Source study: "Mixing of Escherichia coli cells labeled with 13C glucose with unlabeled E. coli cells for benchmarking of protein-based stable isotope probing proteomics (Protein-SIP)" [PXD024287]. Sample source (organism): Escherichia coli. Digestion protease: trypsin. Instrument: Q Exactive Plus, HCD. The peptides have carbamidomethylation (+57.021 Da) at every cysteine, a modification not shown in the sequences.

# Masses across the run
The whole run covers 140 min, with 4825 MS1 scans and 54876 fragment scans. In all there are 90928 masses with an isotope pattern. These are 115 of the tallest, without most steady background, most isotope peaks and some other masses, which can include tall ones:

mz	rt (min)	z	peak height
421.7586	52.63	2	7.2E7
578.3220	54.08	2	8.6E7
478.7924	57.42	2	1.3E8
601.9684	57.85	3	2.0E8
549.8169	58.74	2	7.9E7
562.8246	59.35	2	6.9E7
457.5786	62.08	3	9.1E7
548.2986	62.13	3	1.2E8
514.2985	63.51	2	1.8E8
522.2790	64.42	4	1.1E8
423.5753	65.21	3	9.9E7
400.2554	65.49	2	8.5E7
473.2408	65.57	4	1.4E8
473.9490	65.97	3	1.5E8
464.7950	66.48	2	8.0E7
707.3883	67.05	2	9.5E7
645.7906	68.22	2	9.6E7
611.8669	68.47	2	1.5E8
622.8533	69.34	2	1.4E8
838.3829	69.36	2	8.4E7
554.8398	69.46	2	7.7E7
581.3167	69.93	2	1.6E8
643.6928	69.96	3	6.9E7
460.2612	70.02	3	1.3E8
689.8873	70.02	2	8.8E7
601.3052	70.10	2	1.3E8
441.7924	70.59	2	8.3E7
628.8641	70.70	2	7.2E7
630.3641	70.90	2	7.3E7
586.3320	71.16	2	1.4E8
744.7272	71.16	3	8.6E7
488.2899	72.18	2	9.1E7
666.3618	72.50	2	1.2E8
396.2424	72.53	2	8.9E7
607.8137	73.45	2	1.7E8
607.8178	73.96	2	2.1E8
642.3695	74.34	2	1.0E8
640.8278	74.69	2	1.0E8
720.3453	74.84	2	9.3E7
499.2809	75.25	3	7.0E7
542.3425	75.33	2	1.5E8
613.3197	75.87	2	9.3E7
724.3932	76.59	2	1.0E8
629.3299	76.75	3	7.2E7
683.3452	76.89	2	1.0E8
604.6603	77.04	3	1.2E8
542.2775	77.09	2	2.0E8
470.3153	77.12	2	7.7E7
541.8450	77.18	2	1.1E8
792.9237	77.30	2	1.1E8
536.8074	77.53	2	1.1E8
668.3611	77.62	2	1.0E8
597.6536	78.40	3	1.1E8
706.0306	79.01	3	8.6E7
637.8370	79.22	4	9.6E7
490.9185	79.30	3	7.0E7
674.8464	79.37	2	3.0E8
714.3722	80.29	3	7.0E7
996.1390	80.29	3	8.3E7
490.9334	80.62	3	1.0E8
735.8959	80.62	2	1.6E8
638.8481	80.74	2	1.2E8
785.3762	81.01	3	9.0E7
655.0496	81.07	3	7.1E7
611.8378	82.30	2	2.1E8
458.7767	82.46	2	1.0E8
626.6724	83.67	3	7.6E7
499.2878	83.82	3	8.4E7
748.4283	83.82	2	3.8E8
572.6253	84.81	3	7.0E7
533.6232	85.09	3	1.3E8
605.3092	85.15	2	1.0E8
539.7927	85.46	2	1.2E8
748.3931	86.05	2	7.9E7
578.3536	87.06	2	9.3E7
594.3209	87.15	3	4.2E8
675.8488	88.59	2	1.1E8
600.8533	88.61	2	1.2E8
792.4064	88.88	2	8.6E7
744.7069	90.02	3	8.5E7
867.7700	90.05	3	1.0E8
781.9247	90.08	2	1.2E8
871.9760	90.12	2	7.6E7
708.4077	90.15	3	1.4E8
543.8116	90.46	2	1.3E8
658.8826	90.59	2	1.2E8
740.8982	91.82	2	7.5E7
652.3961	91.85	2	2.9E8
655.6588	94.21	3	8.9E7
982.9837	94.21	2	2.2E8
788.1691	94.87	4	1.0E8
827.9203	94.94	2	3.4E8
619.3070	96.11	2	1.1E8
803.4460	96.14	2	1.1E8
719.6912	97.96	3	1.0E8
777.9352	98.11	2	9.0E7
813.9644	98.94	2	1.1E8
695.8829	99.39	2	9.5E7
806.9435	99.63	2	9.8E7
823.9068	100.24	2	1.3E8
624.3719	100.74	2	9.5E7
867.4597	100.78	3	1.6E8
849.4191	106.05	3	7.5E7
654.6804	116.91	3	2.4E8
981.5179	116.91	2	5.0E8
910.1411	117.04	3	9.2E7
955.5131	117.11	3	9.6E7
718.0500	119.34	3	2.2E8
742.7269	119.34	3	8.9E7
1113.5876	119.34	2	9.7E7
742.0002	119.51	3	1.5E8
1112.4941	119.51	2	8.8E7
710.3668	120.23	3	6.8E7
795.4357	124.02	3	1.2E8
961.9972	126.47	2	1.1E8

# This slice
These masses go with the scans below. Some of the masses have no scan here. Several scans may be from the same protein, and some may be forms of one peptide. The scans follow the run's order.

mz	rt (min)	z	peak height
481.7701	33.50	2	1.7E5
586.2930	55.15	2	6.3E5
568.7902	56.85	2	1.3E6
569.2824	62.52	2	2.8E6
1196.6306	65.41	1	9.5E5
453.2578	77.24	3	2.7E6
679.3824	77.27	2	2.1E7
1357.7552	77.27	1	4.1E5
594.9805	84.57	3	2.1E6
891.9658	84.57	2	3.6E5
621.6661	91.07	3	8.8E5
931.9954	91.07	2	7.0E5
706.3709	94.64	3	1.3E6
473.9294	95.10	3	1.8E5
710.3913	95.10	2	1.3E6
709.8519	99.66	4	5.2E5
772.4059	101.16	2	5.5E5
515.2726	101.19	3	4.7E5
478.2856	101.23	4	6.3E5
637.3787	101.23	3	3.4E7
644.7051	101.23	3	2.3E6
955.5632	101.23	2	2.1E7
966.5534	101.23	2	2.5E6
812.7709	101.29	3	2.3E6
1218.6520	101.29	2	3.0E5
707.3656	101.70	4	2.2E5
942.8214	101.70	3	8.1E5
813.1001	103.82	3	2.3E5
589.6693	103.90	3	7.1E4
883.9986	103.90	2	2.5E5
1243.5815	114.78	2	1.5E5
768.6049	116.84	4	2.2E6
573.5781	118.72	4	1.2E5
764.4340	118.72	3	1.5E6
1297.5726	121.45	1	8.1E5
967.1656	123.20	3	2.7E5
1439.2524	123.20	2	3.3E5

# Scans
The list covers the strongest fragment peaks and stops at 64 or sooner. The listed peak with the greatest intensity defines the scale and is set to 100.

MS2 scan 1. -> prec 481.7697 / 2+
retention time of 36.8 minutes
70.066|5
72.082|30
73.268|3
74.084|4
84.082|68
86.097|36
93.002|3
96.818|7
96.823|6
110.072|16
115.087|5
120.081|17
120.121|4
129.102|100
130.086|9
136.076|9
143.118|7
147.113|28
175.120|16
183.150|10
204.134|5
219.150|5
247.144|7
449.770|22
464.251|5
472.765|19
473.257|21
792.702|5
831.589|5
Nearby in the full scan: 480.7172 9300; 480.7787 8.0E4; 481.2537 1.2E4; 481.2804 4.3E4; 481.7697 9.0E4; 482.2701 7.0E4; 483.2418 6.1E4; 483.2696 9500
Best match: unidentified

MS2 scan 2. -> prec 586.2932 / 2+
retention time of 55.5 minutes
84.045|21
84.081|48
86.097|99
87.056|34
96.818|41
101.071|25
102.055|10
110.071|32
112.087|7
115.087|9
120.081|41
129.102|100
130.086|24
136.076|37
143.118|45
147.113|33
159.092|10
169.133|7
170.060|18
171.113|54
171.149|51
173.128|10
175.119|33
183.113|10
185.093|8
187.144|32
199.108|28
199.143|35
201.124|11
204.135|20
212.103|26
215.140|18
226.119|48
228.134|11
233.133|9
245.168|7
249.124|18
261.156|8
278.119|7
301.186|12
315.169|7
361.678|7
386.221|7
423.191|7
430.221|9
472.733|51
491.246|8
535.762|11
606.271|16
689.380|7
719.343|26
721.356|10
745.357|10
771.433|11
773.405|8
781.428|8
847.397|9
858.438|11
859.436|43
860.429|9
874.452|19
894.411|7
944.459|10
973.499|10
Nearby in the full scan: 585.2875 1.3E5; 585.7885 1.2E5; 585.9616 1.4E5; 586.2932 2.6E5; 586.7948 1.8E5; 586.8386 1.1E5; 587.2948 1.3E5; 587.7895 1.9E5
Best match: TPNPDILCNK
Probability correct: 99%
Source protein: tRNA-specific 2-thiouridylase MnmA (mnmA, Q8X735)
Marked peaks: 84.081 -> K-NH3 immonium, 86.097 -> L/I immonium, 87.056 -> N immonium, 129.102 -> y1-H2O, 130.086 -> y1-NH3, 147.113 -> y1, 171.113 -> a2, 199.108 -> b2, 261.156 -> y2, 430.221 -> y7²⁺, 745.357 -> y6-NH3, 859.436 -> y7, 894.411 -> b8-NH3

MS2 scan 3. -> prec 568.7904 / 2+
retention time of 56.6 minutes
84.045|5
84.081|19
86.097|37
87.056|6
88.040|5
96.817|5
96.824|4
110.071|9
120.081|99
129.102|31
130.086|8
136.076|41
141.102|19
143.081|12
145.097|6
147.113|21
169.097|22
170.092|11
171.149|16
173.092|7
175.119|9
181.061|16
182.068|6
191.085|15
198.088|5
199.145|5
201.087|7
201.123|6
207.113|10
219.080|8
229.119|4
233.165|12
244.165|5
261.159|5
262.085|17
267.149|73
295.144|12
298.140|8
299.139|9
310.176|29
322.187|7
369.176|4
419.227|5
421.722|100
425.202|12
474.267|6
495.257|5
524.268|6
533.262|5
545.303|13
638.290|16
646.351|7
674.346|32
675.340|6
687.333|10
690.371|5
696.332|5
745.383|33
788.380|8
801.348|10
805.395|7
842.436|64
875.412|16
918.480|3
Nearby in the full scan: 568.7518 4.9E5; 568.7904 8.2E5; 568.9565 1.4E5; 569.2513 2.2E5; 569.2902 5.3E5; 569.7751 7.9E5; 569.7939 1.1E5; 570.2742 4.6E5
Best match: FFPAEANGGVK
Probability correct: 99%
Source protein: KHG/KDPG aldolase (eda, P0A957)
Marked peaks: 84.045 -> E-H2O immonium, 84.081 -> K-NH3 immonium, 87.056 -> N immonium, 120.081 -> F immonium, 129.102 -> y1-H2O, 130.086 -> y1-NH3, 141.102 -> int. PA-CO, 147.113 -> y1, 169.097 -> int. PA, 173.092 -> int. AE-CO, 201.087 -> int. AE, 267.149 -> a2, 295.144 -> b2, 298.140 -> int. PAE, 369.176 -> int. PAEA, 421.722 -> y9²⁺, 474.267 -> y5, 495.257 -> y10²⁺, 545.303 -> y6, 674.346 -> y7, 745.383 -> y8, 842.436 -> y9

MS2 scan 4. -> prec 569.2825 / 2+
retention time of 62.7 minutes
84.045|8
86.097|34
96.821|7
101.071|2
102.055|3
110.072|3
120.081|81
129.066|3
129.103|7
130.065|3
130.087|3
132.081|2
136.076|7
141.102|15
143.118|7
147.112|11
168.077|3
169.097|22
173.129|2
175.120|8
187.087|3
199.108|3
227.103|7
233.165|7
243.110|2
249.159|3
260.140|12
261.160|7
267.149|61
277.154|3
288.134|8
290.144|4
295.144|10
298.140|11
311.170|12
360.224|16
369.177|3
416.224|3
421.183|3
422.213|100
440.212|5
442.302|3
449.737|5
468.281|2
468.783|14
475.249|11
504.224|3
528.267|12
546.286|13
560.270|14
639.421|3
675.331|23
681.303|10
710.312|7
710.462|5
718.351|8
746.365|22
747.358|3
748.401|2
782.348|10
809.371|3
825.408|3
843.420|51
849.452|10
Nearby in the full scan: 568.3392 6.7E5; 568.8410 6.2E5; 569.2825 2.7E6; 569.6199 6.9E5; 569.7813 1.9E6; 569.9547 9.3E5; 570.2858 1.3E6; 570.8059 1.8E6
Against scan 3, this peptide measures about 0.98 Da heavier. Shared peaks include that scan's b2 and y1. Shifted by that mass: that scan's y5 to 475.249, y6 to 546.286, y7 to 675.331, y8 to 746.365, y9 to 843.420.
Best match: FFPAEAN(+0.98)GGVK
Probability correct: 99%
Source protein: KHG/KDPG aldolase (eda, P0A957)
Marked peaks: 84.045 -> E-H2O immonium, 102.055 -> E immonium, 120.081 -> F immonium, 129.103 -> y1-H2O, 130.087 -> y1-NH3, 141.102 -> int. PA-CO, 147.112 -> y1, 169.097 -> int. PA, 267.149 -> a2, 295.144 -> b2, 298.140 -> int. PAE, 360.224 -> y4, 369.177 -> int. PAEA, 422.213 -> y9²⁺, 475.249 -> y5, 546.286 -> y6, 560.270 -> parent-H2O²⁺, 675.331 -> y7, 746.365 -> y8, 825.408 -> y9-H2O, 843.420 -> y9

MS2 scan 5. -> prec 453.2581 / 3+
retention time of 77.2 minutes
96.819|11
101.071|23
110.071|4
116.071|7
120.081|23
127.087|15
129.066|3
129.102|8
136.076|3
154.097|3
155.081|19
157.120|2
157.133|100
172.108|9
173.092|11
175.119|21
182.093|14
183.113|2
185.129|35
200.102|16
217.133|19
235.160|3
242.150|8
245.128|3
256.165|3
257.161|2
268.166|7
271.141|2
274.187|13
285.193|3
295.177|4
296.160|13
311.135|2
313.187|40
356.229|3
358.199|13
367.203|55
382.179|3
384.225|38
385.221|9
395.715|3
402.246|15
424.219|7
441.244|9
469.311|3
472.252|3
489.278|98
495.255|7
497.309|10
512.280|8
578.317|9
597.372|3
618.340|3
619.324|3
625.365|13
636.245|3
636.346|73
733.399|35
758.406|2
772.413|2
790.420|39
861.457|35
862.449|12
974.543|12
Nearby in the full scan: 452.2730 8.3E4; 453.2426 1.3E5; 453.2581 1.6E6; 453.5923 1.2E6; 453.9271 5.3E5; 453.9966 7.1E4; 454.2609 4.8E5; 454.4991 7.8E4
Best match: ALQAIAGPFSQVR
Probability correct: 99%
Source protein: KHG/KDPG aldolase (eda, P0A957)
Marked peaks: 101.071 -> Q immonium, 120.081 -> F immonium, 127.087 -> int. GP-CO, 129.066 -> int. AG, 155.081 -> int. GP, 157.133 -> a2, 172.108 -> int. QA-CO, 175.119 -> y1, 185.129 -> b2, 200.102 -> int. QA, 217.133 -> int. PF-CO, 242.150 -> int. LQ, 245.128 -> int. PF, 256.165 -> int. AIA, 257.161 -> y2-NH3, 274.187 -> y2, 285.193 -> a3, 295.177 -> b3-H2O, 296.160 -> b3-NH3, 313.187 -> b3, 356.229 -> a4, 358.199 -> y6-H2O²⁺, 367.203 -> y6²⁺, 384.225 -> b4, 385.221 -> y3-NH3, 395.715 -> y7²⁺, 402.246 -> y3, 469.311 -> a5, 472.252 -> y4-NH3, 489.278 -> y4, 497.309 -> b5, 578.317 -> y11-H2O²⁺, 597.372 -> a7, 618.340 -> y5-H2O, 619.324 -> y5-NH3, 625.365 -> b7, 636.346 -> y5, 733.399 -> y6, 772.413 -> y7-H2O, 790.420 -> y7, 861.457 -> y8, 974.543 -> y9

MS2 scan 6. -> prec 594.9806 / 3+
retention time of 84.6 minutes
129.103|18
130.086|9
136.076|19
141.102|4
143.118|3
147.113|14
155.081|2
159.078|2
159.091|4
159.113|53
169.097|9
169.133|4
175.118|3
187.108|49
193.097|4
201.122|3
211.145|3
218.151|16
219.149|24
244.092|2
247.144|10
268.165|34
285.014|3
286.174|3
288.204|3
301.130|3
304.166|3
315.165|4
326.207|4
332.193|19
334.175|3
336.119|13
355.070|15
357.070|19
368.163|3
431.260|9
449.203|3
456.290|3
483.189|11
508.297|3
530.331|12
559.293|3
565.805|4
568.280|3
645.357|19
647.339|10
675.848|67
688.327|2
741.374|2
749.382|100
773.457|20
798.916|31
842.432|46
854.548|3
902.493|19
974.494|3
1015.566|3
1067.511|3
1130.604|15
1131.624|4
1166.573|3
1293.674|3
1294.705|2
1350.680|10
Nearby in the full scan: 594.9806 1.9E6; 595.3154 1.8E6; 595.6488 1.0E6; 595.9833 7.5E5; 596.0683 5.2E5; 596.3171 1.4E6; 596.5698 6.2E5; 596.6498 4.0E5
Best match: VSVFGYDLEKDVVNAK
Probability correct: 99%
Source protein: Uncharacterized ABC transporter ATP-binding protein YadG (yadG, P36879)
Marked peaks: 129.103 -> y1-H2O, 130.086 -> y1-NH3, 136.076 -> Y immonium, 147.113 -> y1, 159.113 -> a2, 169.097 -> b2-H2O, 187.108 -> b2, 201.122 -> y2-NH3, 218.151 -> y2, 219.149 -> int. VF-CO, 247.144 -> int. VF, 268.165 -> b3-H2O, 286.174 -> b3, 304.166 -> int. VFG, 315.165 -> y3-NH3, 332.193 -> y3, 334.175 -> int. SVF, 336.119 -> int. GYD, 368.163 -> int. FGY, 431.260 -> y4, 449.203 -> int. GYDL, 483.189 -> int. FGYD, 508.297 -> y9²⁺, 530.331 -> y5, 565.805 -> y10²⁺, 645.357 -> y6, 647.339 -> y11²⁺, 675.848 -> y12²⁺, 749.382 -> y13²⁺, 773.457 -> y7, 798.916 -> y14²⁺, 842.432 -> y15²⁺, 902.493 -> y8, 1015.566 -> y9, 1130.604 -> y10, 1293.674 -> y11, 1350.680 -> y12

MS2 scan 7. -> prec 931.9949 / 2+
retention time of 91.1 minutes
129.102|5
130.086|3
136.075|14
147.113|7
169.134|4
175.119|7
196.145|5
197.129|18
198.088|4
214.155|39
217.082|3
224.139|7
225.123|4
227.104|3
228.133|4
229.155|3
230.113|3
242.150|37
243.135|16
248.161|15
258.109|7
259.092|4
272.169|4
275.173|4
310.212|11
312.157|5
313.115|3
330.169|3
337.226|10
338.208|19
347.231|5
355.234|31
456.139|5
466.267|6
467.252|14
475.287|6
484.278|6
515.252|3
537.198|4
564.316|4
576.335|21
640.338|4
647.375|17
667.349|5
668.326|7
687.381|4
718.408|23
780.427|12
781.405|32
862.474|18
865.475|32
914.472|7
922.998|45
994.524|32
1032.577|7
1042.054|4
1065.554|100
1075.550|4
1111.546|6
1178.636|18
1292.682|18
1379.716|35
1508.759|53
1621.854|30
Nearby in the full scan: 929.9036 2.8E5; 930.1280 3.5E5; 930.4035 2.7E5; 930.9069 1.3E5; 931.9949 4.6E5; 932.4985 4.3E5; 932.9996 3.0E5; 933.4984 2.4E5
Best match: QLIESNIAEFAATQVTK
Probability correct: 99%
Source protein: Exu regulon transcriptional regulator (exuR, P0ACL3)
Marked peaks: 129.102 -> y1-H2O, 130.086 -> y1-NH3, 147.113 -> y1, 214.155 -> a2, 217.082 -> int. ES, 224.139 -> b2-H2O, 225.123 -> b2-NH3, 228.133 -> int. NI, 230.113 -> int. TQ, 242.150 -> b2, 243.135 -> int. IE, 248.161 -> y2, 337.226 -> b3-H2O, 338.208 -> b3-NH3, 347.231 -> y3, 355.234 -> b3, 466.267 -> b4-H2O, 467.252 -> b4-NH3, 475.287 -> y4, 484.278 -> b4, 576.335 -> y5, 647.375 -> y6, 667.349 -> b6-H2O, 668.326 -> b6-NH3, 718.408 -> y7, 780.427 -> b7-H2O, 781.405 -> b7-NH3, 865.475 -> y8, 922.998 -> parent-H2O²⁺, 994.524 -> y9, 1065.554 -> y10, 1178.636 -> y11, 1292.682 -> y12, 1379.716 -> y13, 1508.759 -> y14, 1621.854 -> y15

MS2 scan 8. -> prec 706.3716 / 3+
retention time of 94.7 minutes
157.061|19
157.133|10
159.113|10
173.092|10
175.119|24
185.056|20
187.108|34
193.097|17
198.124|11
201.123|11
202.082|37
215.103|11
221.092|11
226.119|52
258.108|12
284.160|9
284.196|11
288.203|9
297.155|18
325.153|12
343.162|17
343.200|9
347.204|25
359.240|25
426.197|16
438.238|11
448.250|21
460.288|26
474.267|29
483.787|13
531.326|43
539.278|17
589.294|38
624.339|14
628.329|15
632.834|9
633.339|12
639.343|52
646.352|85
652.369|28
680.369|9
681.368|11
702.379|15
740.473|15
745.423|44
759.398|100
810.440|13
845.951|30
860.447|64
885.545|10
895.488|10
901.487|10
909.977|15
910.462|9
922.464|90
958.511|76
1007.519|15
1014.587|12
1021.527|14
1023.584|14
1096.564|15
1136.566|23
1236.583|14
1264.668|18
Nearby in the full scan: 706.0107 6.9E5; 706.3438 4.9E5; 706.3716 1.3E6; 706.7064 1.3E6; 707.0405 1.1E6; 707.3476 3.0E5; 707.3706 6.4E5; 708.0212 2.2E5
Best match: SNPQAELIKDVYGIDDALR
Probability correct: 90%
Source protein: Glutamate 5-kinase (proB, P0A7B7)
Marked peaks: 175.119 -> y1, 185.056 -> b2-NH3, 187.108 -> int. DV-CO, 193.097 -> int. YG-CO, 198.124 -> int. PQ-CO, 202.082 -> b2, 215.103 -> int. DV, 221.092 -> int. YG, 226.119 -> int. PQ, 288.203 -> y2, 297.155 -> int. PQA, 343.200 -> int. KDV, 359.240 -> y3, 426.197 -> int. PQAE, 474.267 -> y4, 589.294 -> y5, 632.834 -> y11²⁺, 633.339 -> y11²⁺+i, 639.343 -> y17³⁺, 652.369 -> int. PQAELI, 680.369 -> y12-H2O²⁺, 702.379 -> y6, 759.398 -> y7, 810.440 -> y14²⁺, 845.951 -> y15²⁺, 909.977 -> y16²⁺, 922.464 -> y8, 958.511 -> y17²⁺, 1021.527 -> y9, 1096.564 -> b10, 1136.566 -> y10
Probably co-isolated: ATSTISVGYDNFDVDALTAR, 3+, precursor 706.01. Ions: 173.092 -> b2, 347.204 -> y3, 460.288 -> y4, 531.326 -> y5, 646.352 -> y6, 745.423 -> y7, 860.447 -> y8, 1007.519 -> y9, 1236.583 -> y11

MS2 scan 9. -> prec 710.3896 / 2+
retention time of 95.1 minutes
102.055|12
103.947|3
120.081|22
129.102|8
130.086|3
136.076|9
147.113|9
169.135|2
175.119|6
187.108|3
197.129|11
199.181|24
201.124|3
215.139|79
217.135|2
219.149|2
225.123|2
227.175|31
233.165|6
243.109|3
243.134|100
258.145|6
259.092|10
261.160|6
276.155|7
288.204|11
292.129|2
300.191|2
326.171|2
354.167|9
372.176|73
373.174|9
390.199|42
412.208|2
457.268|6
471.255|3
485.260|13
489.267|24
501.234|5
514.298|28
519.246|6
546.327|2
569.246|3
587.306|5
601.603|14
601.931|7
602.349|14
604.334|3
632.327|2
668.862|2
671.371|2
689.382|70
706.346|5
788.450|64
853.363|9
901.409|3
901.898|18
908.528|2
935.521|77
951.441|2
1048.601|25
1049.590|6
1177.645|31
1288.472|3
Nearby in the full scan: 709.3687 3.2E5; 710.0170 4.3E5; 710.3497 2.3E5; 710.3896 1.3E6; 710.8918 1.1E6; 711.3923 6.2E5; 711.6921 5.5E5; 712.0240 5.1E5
Best match: LEELFVSLVNEK
Probability correct: 99%
Source protein: Uncharacterized ABC transporter ATP-binding protein YadG (yadG, P36879)
Marked peaks: 102.055 -> E immonium, 120.081 -> F immonium, 129.102 -> y1-H2O, 130.086 -> y1-NH3, 147.113 -> y1, 187.108 -> int. VS, 201.124 -> int. SL, 215.139 -> a2, 225.123 -> b2-H2O, 233.165 -> int. LF-CO, 243.134 -> b2, 258.145 -> y2-H2O, 259.092 -> int. EE, 261.160 -> int. LF, 276.155 -> y2, 300.191 -> int. VSL, 354.167 -> b3-H2O, 372.176 -> b3, 373.174 -> y3-NH3, 390.199 -> y3, 457.268 -> a4, 471.255 -> y4-H2O, 485.260 -> b4, 489.267 -> y4, 519.246 -> int. EELF, 602.349 -> y5, 604.334 -> a5, 632.327 -> b5, 671.371 -> y6-H2O, 689.382 -> y6, 788.450 -> y7, 935.521 -> y8, 1048.601 -> y9, 1177.645 -> y10

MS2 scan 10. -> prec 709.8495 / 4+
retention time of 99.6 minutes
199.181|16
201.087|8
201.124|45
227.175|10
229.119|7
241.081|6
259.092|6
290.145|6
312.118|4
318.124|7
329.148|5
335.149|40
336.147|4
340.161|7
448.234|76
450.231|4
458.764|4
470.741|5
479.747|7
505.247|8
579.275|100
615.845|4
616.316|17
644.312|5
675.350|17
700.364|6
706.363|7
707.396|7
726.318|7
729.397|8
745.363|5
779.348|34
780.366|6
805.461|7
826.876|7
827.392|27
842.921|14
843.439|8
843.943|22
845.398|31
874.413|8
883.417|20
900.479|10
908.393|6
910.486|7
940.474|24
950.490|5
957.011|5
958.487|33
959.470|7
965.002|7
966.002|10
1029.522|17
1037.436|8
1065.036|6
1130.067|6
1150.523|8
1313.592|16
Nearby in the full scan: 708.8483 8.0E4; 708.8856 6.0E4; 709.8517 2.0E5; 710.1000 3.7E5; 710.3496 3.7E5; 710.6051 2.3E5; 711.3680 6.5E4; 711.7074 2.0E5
Best match: DLNDKGTTIILTTHYLEEAEMLCR
Probability correct: 99%
Source protein: Uncharacterized ABC transporter ATP-binding protein YadG (yadG, P36879)
Marked peaks: 199.181 -> int. II-CO, 201.087 -> int. EA, 201.124 -> a2, 227.175 -> int. II, 229.119 -> b2, 241.081 -> int. EE-H2O, 259.092 -> int. EE, 290.145 -> y4²⁺, 318.124 -> y2-NH3, 335.149 -> y2, 340.161 -> int. TTH, 448.234 -> y3, 470.741 -> b9-H2O²⁺, 479.747 -> b9²⁺, 579.275 -> y4, 779.348 -> y6, 826.876 -> y13²⁺, 827.392 -> b8-H2O, 843.943 -> b15²⁺, 845.398 -> b8, 874.413 -> y14-H2O²⁺, 883.417 -> y14²⁺, 900.479 -> b16²⁺, 908.393 -> y7, 940.474 -> b9-H2O, 958.487 -> b9, 965.002 -> b17²⁺, 1029.522 -> b18²⁺, 1037.436 -> y8, 1065.036 -> b19²⁺, 1150.523 -> y9, 1313.592 -> y10

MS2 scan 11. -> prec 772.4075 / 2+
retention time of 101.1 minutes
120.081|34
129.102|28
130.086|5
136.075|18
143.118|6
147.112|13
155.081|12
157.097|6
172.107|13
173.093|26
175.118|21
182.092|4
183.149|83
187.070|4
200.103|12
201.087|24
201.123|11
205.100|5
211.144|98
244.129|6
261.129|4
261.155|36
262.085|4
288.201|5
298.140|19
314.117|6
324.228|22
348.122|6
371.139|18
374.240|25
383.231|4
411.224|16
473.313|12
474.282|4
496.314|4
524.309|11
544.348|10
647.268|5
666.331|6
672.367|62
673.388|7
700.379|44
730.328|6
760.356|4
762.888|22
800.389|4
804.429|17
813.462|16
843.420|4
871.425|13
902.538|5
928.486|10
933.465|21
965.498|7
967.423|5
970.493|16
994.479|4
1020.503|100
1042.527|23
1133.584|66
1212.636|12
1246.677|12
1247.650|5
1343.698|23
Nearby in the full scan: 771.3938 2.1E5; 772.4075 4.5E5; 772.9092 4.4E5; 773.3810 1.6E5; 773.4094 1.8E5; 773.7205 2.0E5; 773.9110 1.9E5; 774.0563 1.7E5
Best match: AEPLISEMEAVINK
Probability correct: 99%
Source protein: Transcriptional regulator SlyA (slyA, P0A8W3)
Marked peaks: 129.102 -> y1-H2O, 130.086 -> y1-NH3, 147.112 -> y1, 173.093 -> a2, 183.149 -> int. PL-CO, 201.087 -> b2, 201.123 -> int. IS, 211.144 -> int. PL, 244.129 -> y2-NH3, 261.155 -> y2, 298.140 -> b3, 324.228 -> int. PLI, 348.122 -> int. SEM, 374.240 -> y3, 383.231 -> a4, 411.224 -> b4, 473.313 -> y4, 496.314 -> a5, 524.309 -> b5, 544.348 -> y5, 672.367 -> y12²⁺, 673.388 -> y6, 804.429 -> y7, 871.425 -> b8, 933.465 -> y8, 1020.503 -> y9, 1133.584 -> y10, 1246.677 -> y11

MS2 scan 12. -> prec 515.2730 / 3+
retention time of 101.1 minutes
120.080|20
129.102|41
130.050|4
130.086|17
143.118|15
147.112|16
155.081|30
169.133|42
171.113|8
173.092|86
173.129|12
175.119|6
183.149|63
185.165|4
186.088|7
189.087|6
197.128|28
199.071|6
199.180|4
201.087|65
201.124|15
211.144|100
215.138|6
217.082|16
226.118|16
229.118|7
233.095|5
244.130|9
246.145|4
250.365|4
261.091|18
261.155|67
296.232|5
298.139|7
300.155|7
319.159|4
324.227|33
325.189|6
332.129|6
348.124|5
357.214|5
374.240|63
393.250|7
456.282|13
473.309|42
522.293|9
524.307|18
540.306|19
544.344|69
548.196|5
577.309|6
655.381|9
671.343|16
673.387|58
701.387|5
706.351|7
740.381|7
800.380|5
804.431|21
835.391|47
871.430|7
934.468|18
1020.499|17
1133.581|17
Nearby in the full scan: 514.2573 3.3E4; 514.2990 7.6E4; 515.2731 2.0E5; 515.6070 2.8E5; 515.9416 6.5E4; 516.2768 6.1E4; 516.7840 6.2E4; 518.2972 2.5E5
The same neutral mass as scan 11, at another charge and at about the same time. The peaks in common include that scan's y2, y3, y4, y5, y6, y7, y9 and y10.
Best match: AEPLISEMEAVINK
Probability correct: 99%
Source protein: Transcriptional regulator SlyA (slyA, P0A8W3)
Marked peaks: 129.102 -> y1-H2O, 130.086 -> y1-NH3, 143.118 -> int. AV-CO, 147.112 -> y1, 171.113 -> int. AV, 173.092 -> a2, 173.129 -> int. IS-CO, 183.149 -> int. PL-CO, 189.087 -> int. SE-CO, 199.071 -> int. SE-H2O, 201.087 -> b2, 201.124 -> int. IS, 211.144 -> int. PL, 217.082 -> int. SE, 233.095 -> int. EM-CO, 244.130 -> y2-NH3, 261.091 -> int. EM, 261.155 -> y2, 298.139 -> b3, 300.155 -> int. EAV, 324.227 -> int. PLI, 332.129 -> int. MEA, 348.124 -> int. SEM, 357.214 -> y3-NH3, 374.240 -> y3, 456.282 -> y4-NH3, 473.309 -> y4, 524.307 -> b5, 540.306 -> int. PLISE, 544.344 -> y5, 655.381 -> y6-H2O, 671.343 -> int. PLISEM, 673.387 -> y6, 740.381 -> b7, 804.431 -> y7, 871.430 -> b8, 1020.499 -> y9, 1133.581 -> y10

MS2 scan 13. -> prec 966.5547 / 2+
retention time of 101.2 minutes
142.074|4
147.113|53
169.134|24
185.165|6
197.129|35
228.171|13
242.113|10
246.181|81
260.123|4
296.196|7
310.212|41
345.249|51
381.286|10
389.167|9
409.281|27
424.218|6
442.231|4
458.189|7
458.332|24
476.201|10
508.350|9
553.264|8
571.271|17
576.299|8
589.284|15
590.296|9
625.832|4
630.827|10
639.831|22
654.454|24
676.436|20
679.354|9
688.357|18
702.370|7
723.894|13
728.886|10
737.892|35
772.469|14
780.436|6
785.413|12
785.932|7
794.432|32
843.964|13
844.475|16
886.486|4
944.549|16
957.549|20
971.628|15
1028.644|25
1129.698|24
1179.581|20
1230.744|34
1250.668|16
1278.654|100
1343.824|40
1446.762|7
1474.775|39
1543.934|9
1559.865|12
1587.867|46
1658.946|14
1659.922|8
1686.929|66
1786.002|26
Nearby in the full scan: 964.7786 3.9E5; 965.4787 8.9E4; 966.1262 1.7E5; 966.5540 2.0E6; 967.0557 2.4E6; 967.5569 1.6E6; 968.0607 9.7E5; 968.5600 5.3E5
Best match: no reliable match

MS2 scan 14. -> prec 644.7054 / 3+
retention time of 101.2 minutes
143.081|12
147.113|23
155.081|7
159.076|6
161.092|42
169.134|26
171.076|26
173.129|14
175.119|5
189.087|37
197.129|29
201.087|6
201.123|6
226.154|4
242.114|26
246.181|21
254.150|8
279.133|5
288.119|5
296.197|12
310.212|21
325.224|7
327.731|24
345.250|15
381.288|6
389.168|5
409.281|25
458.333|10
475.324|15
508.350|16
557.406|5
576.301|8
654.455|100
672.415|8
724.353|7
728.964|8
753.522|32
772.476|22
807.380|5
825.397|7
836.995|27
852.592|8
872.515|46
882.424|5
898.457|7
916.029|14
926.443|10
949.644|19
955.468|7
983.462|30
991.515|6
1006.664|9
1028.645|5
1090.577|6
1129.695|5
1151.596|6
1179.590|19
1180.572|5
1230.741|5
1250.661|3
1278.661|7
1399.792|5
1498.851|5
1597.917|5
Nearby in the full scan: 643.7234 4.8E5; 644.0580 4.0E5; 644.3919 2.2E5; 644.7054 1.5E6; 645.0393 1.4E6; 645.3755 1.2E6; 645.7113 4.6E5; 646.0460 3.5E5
Best match: unknown

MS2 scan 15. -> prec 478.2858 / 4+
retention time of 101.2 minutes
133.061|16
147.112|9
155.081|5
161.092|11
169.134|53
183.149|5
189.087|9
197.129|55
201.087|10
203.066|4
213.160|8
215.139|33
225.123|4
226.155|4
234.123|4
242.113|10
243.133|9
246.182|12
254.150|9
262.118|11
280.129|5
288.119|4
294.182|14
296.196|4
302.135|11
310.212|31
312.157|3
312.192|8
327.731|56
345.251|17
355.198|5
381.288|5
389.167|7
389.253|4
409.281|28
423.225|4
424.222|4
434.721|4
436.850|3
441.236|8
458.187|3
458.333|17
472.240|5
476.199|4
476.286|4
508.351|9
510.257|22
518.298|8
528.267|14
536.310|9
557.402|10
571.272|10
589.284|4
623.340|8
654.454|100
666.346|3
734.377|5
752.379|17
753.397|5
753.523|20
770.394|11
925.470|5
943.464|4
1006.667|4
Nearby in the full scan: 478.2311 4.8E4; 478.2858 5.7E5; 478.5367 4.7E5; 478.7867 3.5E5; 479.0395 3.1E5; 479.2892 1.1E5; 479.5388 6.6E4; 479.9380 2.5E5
Best match: TSAESILTTGPVVPVIVVK
Probability correct: 99%
Source protein: KHG/KDPG aldolase (eda, P0A957)
Marked peaks: 147.112 -> y1, 161.092 -> a2, 189.087 -> b2, 242.113 -> b3-H2O, 246.182 -> y2, 254.150 -> int. GPV, 288.119 -> int. SAE, 296.196 -> int. PVV, 310.212 -> int. PVI, 327.731 -> y6²⁺, 345.251 -> y3, 355.198 -> int. TGPV, 389.167 -> b4, 409.281 -> int. VPVI, 458.187 -> b5-H2O, 458.333 -> y4, 476.199 -> b5, 508.351 -> int. PVIVV, 557.402 -> y5, 571.272 -> b6-H2O, 589.284 -> b6, 654.454 -> y6, 753.523 -> y7, 943.464 -> b10-H2O, 1006.667 -> y10

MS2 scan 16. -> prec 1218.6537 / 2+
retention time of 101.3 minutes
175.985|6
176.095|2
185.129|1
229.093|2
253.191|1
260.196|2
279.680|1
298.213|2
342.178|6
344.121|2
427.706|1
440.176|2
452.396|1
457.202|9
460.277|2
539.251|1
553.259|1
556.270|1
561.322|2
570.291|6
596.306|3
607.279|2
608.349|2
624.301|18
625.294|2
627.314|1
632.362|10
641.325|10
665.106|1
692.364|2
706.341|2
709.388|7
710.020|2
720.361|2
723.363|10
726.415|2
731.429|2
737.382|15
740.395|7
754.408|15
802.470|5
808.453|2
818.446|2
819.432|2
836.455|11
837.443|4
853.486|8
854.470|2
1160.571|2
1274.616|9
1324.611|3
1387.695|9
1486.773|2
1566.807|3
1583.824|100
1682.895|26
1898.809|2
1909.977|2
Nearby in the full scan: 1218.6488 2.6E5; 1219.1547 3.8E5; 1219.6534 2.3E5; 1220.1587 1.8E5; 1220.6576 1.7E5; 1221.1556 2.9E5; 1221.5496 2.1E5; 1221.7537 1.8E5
Best match: ALLDNNIVPVINENDAVATAEIK
Probability correct: 99%
Source protein: Glutamate 5-kinase (proB, P0A7B7)
Marked peaks: 185.129 -> b2, 229.093 -> int. NN, 260.196 -> y2, 298.213 -> b3, 342.178 -> int. NNI, 344.121 -> int. DNN, 457.202 -> int. LDNN, 460.277 -> y4, 561.322 -> y5, 624.301 -> b6-NH3, 632.362 -> y6, 641.325 -> b6, 726.415 -> a7, 731.429 -> y7, 737.382 -> b7-NH3, 754.408 -> b7, 802.470 -> y8, 836.455 -> b8-NH3, 853.486 -> b8, 1160.571 -> y11, 1274.616 -> y12, 1387.695 -> y13, 1486.773 -> y14, 1566.807 -> y15-NH3, 1583.824 -> y15, 1682.895 -> y16

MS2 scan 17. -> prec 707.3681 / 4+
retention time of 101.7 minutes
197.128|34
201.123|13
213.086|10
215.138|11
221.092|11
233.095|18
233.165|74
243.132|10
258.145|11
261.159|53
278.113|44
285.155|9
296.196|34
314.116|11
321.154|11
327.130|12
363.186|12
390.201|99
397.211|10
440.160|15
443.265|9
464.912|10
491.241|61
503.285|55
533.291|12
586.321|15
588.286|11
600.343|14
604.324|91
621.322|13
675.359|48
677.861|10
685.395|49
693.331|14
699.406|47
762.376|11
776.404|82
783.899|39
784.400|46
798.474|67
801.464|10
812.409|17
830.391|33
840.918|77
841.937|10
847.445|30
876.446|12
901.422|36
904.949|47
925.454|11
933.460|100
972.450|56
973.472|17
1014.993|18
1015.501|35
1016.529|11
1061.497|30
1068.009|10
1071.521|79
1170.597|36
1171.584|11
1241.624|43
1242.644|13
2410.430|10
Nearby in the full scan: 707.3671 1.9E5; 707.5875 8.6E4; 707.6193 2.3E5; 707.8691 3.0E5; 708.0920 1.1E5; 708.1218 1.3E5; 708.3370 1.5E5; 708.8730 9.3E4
Best match: FIEIPVVYGGAGGPDLAVVAAHCGLSEK
Probability correct: 99%
Source protein: 5-oxoprolinase subunit B (pxpB, P0AAV5)
Marked peaks: 197.128 -> int. PV, 201.123 -> int. LS, 213.086 -> int. PD, 215.138 -> int. IE-CO, 221.092 -> int. YG, 233.165 -> a2, 243.132 -> int. IE, 258.145 -> y2-H2O, 261.159 -> b2, 278.113 -> int. YGG, 296.196 -> int. PVV, 327.130 -> int. GGPD, 363.186 -> y3, 390.201 -> b3, 503.285 -> b4, 533.291 -> y5, 600.343 -> b5, 621.322 -> y12²⁺, 677.861 -> y13²⁺, 699.406 -> b6, 783.899 -> y15²⁺, 784.400 -> y15²⁺+i, 798.474 -> b7, 812.409 -> y16²⁺, 840.918 -> y17²⁺, 876.446 -> y18²⁺, 901.422 -> y8, 904.949 -> y19²⁺, 933.460 -> y20²⁺, 972.450 -> y9, 1014.993 -> y21²⁺, 1015.501 -> y21²⁺+i, 1071.521 -> y10, 1170.597 -> y11, 1241.624 -> y12, 1242.644 -> b13-H2O

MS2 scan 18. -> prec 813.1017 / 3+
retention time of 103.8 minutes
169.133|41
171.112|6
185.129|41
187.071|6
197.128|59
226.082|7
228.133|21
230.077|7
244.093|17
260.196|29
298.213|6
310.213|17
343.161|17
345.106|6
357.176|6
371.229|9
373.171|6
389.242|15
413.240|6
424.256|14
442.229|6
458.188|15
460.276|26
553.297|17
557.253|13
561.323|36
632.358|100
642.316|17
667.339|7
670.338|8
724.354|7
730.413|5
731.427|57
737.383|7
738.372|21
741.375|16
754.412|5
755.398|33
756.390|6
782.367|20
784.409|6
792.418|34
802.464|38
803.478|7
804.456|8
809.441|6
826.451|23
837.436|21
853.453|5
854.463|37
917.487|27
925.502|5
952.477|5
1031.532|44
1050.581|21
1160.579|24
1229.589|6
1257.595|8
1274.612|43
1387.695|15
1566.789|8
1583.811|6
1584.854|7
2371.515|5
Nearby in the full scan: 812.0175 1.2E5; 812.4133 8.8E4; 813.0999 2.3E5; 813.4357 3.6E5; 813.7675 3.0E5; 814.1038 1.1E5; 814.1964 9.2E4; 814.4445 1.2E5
Compared with scan 16, the neutral mass is about 0.99 Da heavier. Shared peaks include that scan's y5, y6, y7, y8, y11, y12, y13 and y15. Moved by the same mass: that scan's b6 to 642.316, b7 to 755.398, b8 to 854.463.
Best match: ALLDN(+0.98)NIVPVINENDAVATAEIK
Probability correct: 50%
Alternative assignments: ALLDNN(+0.98)IVPVINENDAVATAEIK 45%
Same sequence; the site is what is uncertain.
Source protein: Glutamate 5-kinase (proB, P0A7B7)
Marked peaks (first sequence): 169.133 -> int. VP-CO, 171.112 -> int. AV, 185.129 -> b2, 187.071 -> int. DA, 197.128 -> int. VP, 226.082 -> int. NE-H2O, 228.133 -> int. NI, 230.077 -> int. N(+0.98)N, 244.093 -> int. NE, 260.196 -> y2, 298.213 -> b3, 310.213 -> int. IVP, 343.161 -> int. N(+0.98)NI, 345.106 -> int. DN(+0.98)N, 357.176 -> int. INE, 371.229 -> y3-H2O, 373.171 -> int. ATAE, 389.242 -> y3, 413.240 -> b4, 424.256 -> int. NIVP, 442.229 -> int. N(+0.98)NIV, 458.188 -> int. LDN(+0.98)N, 460.276 -> y4, 553.297 -> int. PVINE, 561.323 -> y5, 632.358 -> y6, 642.316 -> b6, 667.339 -> int. PVINEN, 731.427 -> y7, 737.383 -> b7-H2O, 738.372 -> b7-NH3, 755.398 -> b7, 792.418 -> y15²⁺, 802.464 -> y8, 837.436 -> b8-NH3, 854.463 -> b8, 917.487 -> y9, 1031.532 -> y10, 1050.581 -> b10, 1160.579 -> y11, 1257.595 -> y12-NH3, 1274.612 -> y12, 1387.695 -> y13, 1566.789 -> y15-NH3, 1583.811 -> y15

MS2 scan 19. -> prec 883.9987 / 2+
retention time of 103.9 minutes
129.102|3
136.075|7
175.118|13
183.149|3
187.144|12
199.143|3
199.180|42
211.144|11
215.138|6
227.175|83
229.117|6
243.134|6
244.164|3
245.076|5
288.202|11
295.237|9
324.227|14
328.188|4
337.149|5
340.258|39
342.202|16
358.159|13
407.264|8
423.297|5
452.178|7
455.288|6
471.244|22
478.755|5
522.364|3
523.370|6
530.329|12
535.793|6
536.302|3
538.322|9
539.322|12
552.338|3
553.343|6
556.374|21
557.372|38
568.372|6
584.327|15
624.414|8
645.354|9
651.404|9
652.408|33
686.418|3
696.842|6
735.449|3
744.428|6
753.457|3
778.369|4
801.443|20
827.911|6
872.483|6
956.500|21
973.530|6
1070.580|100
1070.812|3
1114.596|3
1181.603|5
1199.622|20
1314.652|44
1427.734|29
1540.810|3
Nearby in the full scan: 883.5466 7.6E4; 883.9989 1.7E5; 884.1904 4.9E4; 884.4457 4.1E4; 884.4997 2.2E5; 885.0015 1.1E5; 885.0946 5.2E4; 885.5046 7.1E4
Best match: LLILDEPTAGVDIELR
Probability correct: 99%
Source protein: Uncharacterized ABC transporter ATP-binding protein YadG (yadG, P36879)
Marked peaks: 175.118 -> y1, 199.180 -> a2, 215.138 -> int. IE-CO, 227.175 -> b2, 229.117 -> int. LD, 243.134 -> int. IE, 245.076 -> int. DE, 288.202 -> y2, 328.188 -> int. VDI, 340.258 -> b3, 342.202 -> int. ILD, 358.159 -> int. LDE, 455.288 -> int. LILD, 471.244 -> int. ILDE, 478.755 -> y9-NH3²⁺, 530.329 -> y4, 535.793 -> y10²⁺, 568.372 -> b5, 645.354 -> y5, 744.428 -> y6, 801.443 -> y7, 872.483 -> y8, 956.500 -> y9-NH3, 973.530 -> y9, 1070.580 -> y10, 1181.603 -> y11-H2O, 1199.622 -> y11, 1314.652 -> y12, 1427.734 -> y13, 1540.810 -> y14

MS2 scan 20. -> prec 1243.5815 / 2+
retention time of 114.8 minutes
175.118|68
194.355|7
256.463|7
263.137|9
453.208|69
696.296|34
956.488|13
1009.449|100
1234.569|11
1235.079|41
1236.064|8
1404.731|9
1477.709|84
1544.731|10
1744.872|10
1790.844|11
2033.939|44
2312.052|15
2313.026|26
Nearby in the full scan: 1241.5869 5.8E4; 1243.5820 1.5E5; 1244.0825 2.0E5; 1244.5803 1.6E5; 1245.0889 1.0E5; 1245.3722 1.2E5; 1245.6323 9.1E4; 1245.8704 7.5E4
Best match: SVLCIGGSWLVPADALEAGDYDR + a sodium ion in place of a proton (+21.982 Da) (site open)
Probability correct: 40%
Source protein: KHG/KDPG aldolase (eda, P0A957), if the peptide is right
Marked peaks: 175.118 -> y1, 453.208 -> y3, 696.296 -> y6, 1009.449 -> y9, 1234.569 -> parent-H2O²⁺, 1235.079 -> parent-NH3²⁺, 1477.709 -> b14, 1790.844 -> b17, 2033.939 -> b20, 2312.052 -> b22

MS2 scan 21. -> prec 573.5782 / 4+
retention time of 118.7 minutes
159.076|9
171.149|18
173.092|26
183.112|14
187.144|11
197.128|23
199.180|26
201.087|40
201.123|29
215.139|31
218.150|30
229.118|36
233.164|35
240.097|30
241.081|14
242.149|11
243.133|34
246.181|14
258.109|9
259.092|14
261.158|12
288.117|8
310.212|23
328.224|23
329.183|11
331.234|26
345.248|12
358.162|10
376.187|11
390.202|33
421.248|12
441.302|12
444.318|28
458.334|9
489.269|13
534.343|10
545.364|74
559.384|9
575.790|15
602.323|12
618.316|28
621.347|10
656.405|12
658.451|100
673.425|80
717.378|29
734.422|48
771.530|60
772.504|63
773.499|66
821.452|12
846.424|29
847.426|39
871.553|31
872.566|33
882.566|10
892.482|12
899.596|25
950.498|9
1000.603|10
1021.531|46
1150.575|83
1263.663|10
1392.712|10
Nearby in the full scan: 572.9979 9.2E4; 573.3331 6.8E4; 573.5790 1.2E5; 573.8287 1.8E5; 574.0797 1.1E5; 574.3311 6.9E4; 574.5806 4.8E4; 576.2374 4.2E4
Best match: AEILHGISAEELEQLITLIAK
Probability correct: 99%
Source protein: Transcriptional regulator SlyA (slyA, P0A8W3)
Marked peaks: 159.076 -> int. SA, 173.092 -> a2, 187.144 -> int. IT-CO, 197.128 -> int. IT-H2O, 201.087 -> b2, 201.123 -> y2-NH3, 215.139 -> int. IT, 218.150 -> y2, 240.097 -> int. EQ-H2O, 241.081 -> int. EE-H2O, 242.149 -> int. QL, 243.133 -> int. EI, 258.109 -> int. EQ, 259.092 -> int. EE, 288.117 -> int. SAE, 310.212 -> int. LIT-H2O, 328.224 -> int. LIT, 329.183 -> int. GISA, 331.234 -> y3, 444.318 -> y4, 545.364 -> y5, 575.790 -> b11²⁺, 658.451 -> y6, 734.422 -> b7, 771.530 -> y7, 821.452 -> b8, 882.566 -> y8-NH3, 892.482 -> b9, 899.596 -> y8, 1021.531 -> b10, 1150.575 -> b11, 1263.663 -> b12, 1392.712 -> b13
Probably co-isolated: LFEVEVEVVNTLVVK, 3+, precursor 573.00. Ions: 246.181 -> y2, 261.158 -> b2, 345.248 -> y3, 390.202 -> b3, 458.334 -> y4, 489.269 -> b4, 559.384 -> y5, 618.316 -> b5, 673.425 -> y6, 717.378 -> b6, 846.424 -> b7, 1000.603 -> y9

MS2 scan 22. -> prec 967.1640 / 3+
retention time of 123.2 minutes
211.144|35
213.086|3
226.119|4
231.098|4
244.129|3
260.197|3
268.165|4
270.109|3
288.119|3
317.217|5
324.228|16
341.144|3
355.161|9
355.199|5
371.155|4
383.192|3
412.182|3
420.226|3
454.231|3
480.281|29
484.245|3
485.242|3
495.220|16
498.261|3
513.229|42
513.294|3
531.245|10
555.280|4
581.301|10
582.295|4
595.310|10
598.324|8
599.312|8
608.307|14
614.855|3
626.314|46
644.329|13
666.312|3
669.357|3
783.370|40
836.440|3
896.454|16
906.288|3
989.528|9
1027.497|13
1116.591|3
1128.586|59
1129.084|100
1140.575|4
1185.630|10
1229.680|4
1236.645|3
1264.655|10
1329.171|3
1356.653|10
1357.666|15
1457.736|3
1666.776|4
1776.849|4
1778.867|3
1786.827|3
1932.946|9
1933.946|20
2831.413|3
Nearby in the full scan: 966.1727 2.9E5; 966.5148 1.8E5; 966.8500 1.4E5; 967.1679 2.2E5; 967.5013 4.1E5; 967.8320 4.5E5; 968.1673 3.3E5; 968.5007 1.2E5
Best match: AATEGTIPLIPGISTVSELMLGMDYGLK + a sodium ion in place of a proton (+21.982 Da) (site open)
Probability correct: 40%
Source protein: KHG/KDPG aldolase (eda, P0A957), if the peptide is right
Marked peaks: 211.144 -> int. IP, 213.086 -> int. TE-H2O, 226.119 -> b3-H2O, 231.098 -> int. TE, 244.129 -> b3, 260.197 -> y2, 268.165 -> int. IPG, 270.109 -> int. TEG-H2O, 288.119 -> int. TEG, 317.217 -> y3, 324.228 -> int. IPL, 355.161 -> b4-H2O, 355.199 -> int. PGIS, 412.182 -> b5-H2O, 480.281 -> y4, 513.229 -> b6-H2O, 531.245 -> b6, 595.310 -> y5, 626.314 -> b7-H2O, 644.329 -> b7, 783.370 -> y7, 896.454 -> y8, 1027.497 -> y9, 1128.586 -> y21²⁺, 1129.084 -> y21²⁺+i, 1140.575 -> y10, 1778.867 -> y16, 1932.946 -> y18

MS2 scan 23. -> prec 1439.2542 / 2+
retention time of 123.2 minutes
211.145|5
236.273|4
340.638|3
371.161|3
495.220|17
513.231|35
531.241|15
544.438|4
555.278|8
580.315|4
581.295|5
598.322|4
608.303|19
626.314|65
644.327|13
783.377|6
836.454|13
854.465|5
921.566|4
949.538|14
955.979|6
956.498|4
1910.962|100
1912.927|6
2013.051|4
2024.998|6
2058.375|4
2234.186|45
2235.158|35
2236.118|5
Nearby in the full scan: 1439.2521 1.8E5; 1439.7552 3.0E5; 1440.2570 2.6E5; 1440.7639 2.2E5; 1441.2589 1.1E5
Best match: AATEGTIPLIPGISTVSELMLGMDYGLK
Probability correct: 60%
Source protein: KHG/KDPG aldolase (eda, P0A957), if the peptide is right
Marked peaks: 211.145 -> int. IP, 513.231 -> b6-H2O, 531.241 -> b6, 626.314 -> b7-H2O, 644.327 -> b7, 783.377 -> y7, 836.454 -> b9-H2O, 854.465 -> b9, 949.538 -> b10-H2O, 955.979 -> y18²⁺, 1910.962 -> y18, 2234.186 -> y21

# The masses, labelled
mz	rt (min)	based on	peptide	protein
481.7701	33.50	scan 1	not assigned	-
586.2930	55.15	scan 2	TPNPDILCNK	mnmA
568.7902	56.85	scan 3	FFPAEANGGVK	eda
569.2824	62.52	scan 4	FFPAEAN(+0.98)GGVK	eda
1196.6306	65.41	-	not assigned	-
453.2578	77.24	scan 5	ALQAIAGPFSQVR	eda
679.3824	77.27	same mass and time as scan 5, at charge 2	ALQAIAGPFSQVR	eda
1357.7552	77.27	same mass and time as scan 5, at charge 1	ALQAIAGPFSQVR	eda
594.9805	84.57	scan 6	VSVFGYDLEKDVVNAK	yadG
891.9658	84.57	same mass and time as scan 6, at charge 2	VSVFGYDLEKDVVNAK	yadG
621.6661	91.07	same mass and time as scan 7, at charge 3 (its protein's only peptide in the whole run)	QLIESNIAEFAATQVTK	exuR (rests on one peptide)
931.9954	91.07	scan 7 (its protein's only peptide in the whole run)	QLIESNIAEFAATQVTK	exuR (rests on one peptide)
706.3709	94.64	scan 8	SNPQAELIKDVYGIDDALR	proB
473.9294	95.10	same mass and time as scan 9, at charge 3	LEELFVSLVNEK	yadG
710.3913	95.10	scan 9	LEELFVSLVNEK	yadG
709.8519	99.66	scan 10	DLNDKGTTIILTTHYLEEAEMLCR	yadG
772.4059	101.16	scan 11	AEPLISEMEAVINK	slyA
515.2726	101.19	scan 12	AEPLISEMEAVINK	slyA
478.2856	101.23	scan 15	TSAESILTTGPVVPVIVVK	eda
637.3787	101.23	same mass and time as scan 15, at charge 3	TSAESILTTGPVVPVIVVK	eda
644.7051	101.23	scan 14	not assigned	-
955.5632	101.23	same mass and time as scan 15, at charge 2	TSAESILTTGPVVPVIVVK	eda
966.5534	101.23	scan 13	not assigned	-
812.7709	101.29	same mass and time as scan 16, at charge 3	ALLDNNIVPVINENDAVATAEIK	proB
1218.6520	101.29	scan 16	ALLDNNIVPVINENDAVATAEIK	proB
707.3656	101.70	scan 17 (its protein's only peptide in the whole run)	FIEIPVVYGGAGGPDLAVVAAHCGLSEK	pxpB (rests on one peptide)
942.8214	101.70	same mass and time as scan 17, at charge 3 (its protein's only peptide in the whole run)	FIEIPVVYGGAGGPDLAVVAAHCGLSEK	pxpB (rests on one peptide)
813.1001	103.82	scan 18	ALLDN(+0.98)NIVPVINENDAVATAEIK (site uncertain)	proB
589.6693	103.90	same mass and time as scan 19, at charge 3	LLILDEPTAGVDIELR	yadG
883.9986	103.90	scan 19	LLILDEPTAGVDIELR	yadG
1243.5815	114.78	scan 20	SVLCIGGSWLVPADALEAGDYDR, carrying a sodium ion in place of a proton (+21.982 Da) at an undetermined site (only a guess)	eda, if the peptide is right
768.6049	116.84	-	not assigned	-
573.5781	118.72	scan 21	AEILHGISAEELEQLITLIAK	slyA
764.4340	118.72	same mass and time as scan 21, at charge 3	AEILHGISAEELEQLITLIAK	slyA
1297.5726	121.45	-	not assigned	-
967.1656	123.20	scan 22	AATEGTIPLIPGISTVSELMLGMDYGLK with a sodium ion in place of a proton (+21.982 Da); the site is not settled (only a guess)	eda, if the peptide is right
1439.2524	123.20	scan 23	AATEGTIPLIPGISTVSELMLGMDYGLK (uncertain)	eda, if the peptide is right

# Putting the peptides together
- Scans 3, 4, 5 and 15: 3 peptides of KHG/KDPG aldolase (eda, P0A957). These scans cover residues 6-24 and 134-157 of its 213 residues. Scans 20, 22 and 23 may belong here too.
- Scans 6, 9, 10 and 19: 4 peptides of Uncharacterized ABC transporter ATP-binding protein YadG (yadG, P36879). These scans cover residues 62-77, 157-172, 181-204 and 292-303 of its 308 residues.
- Scans 8, 16 and 18: 2 peptides of Glutamate 5-kinase (proB, P0A7B7). These scans cover residues 123-145 and 181-199 of its 367 residues.
- Scans 11, 12 and 21: 2 peptides of Transcriptional regulator SlyA (slyA, P0A8W3). These scans cover residues 96-109 and 112-132 of its 144 residues.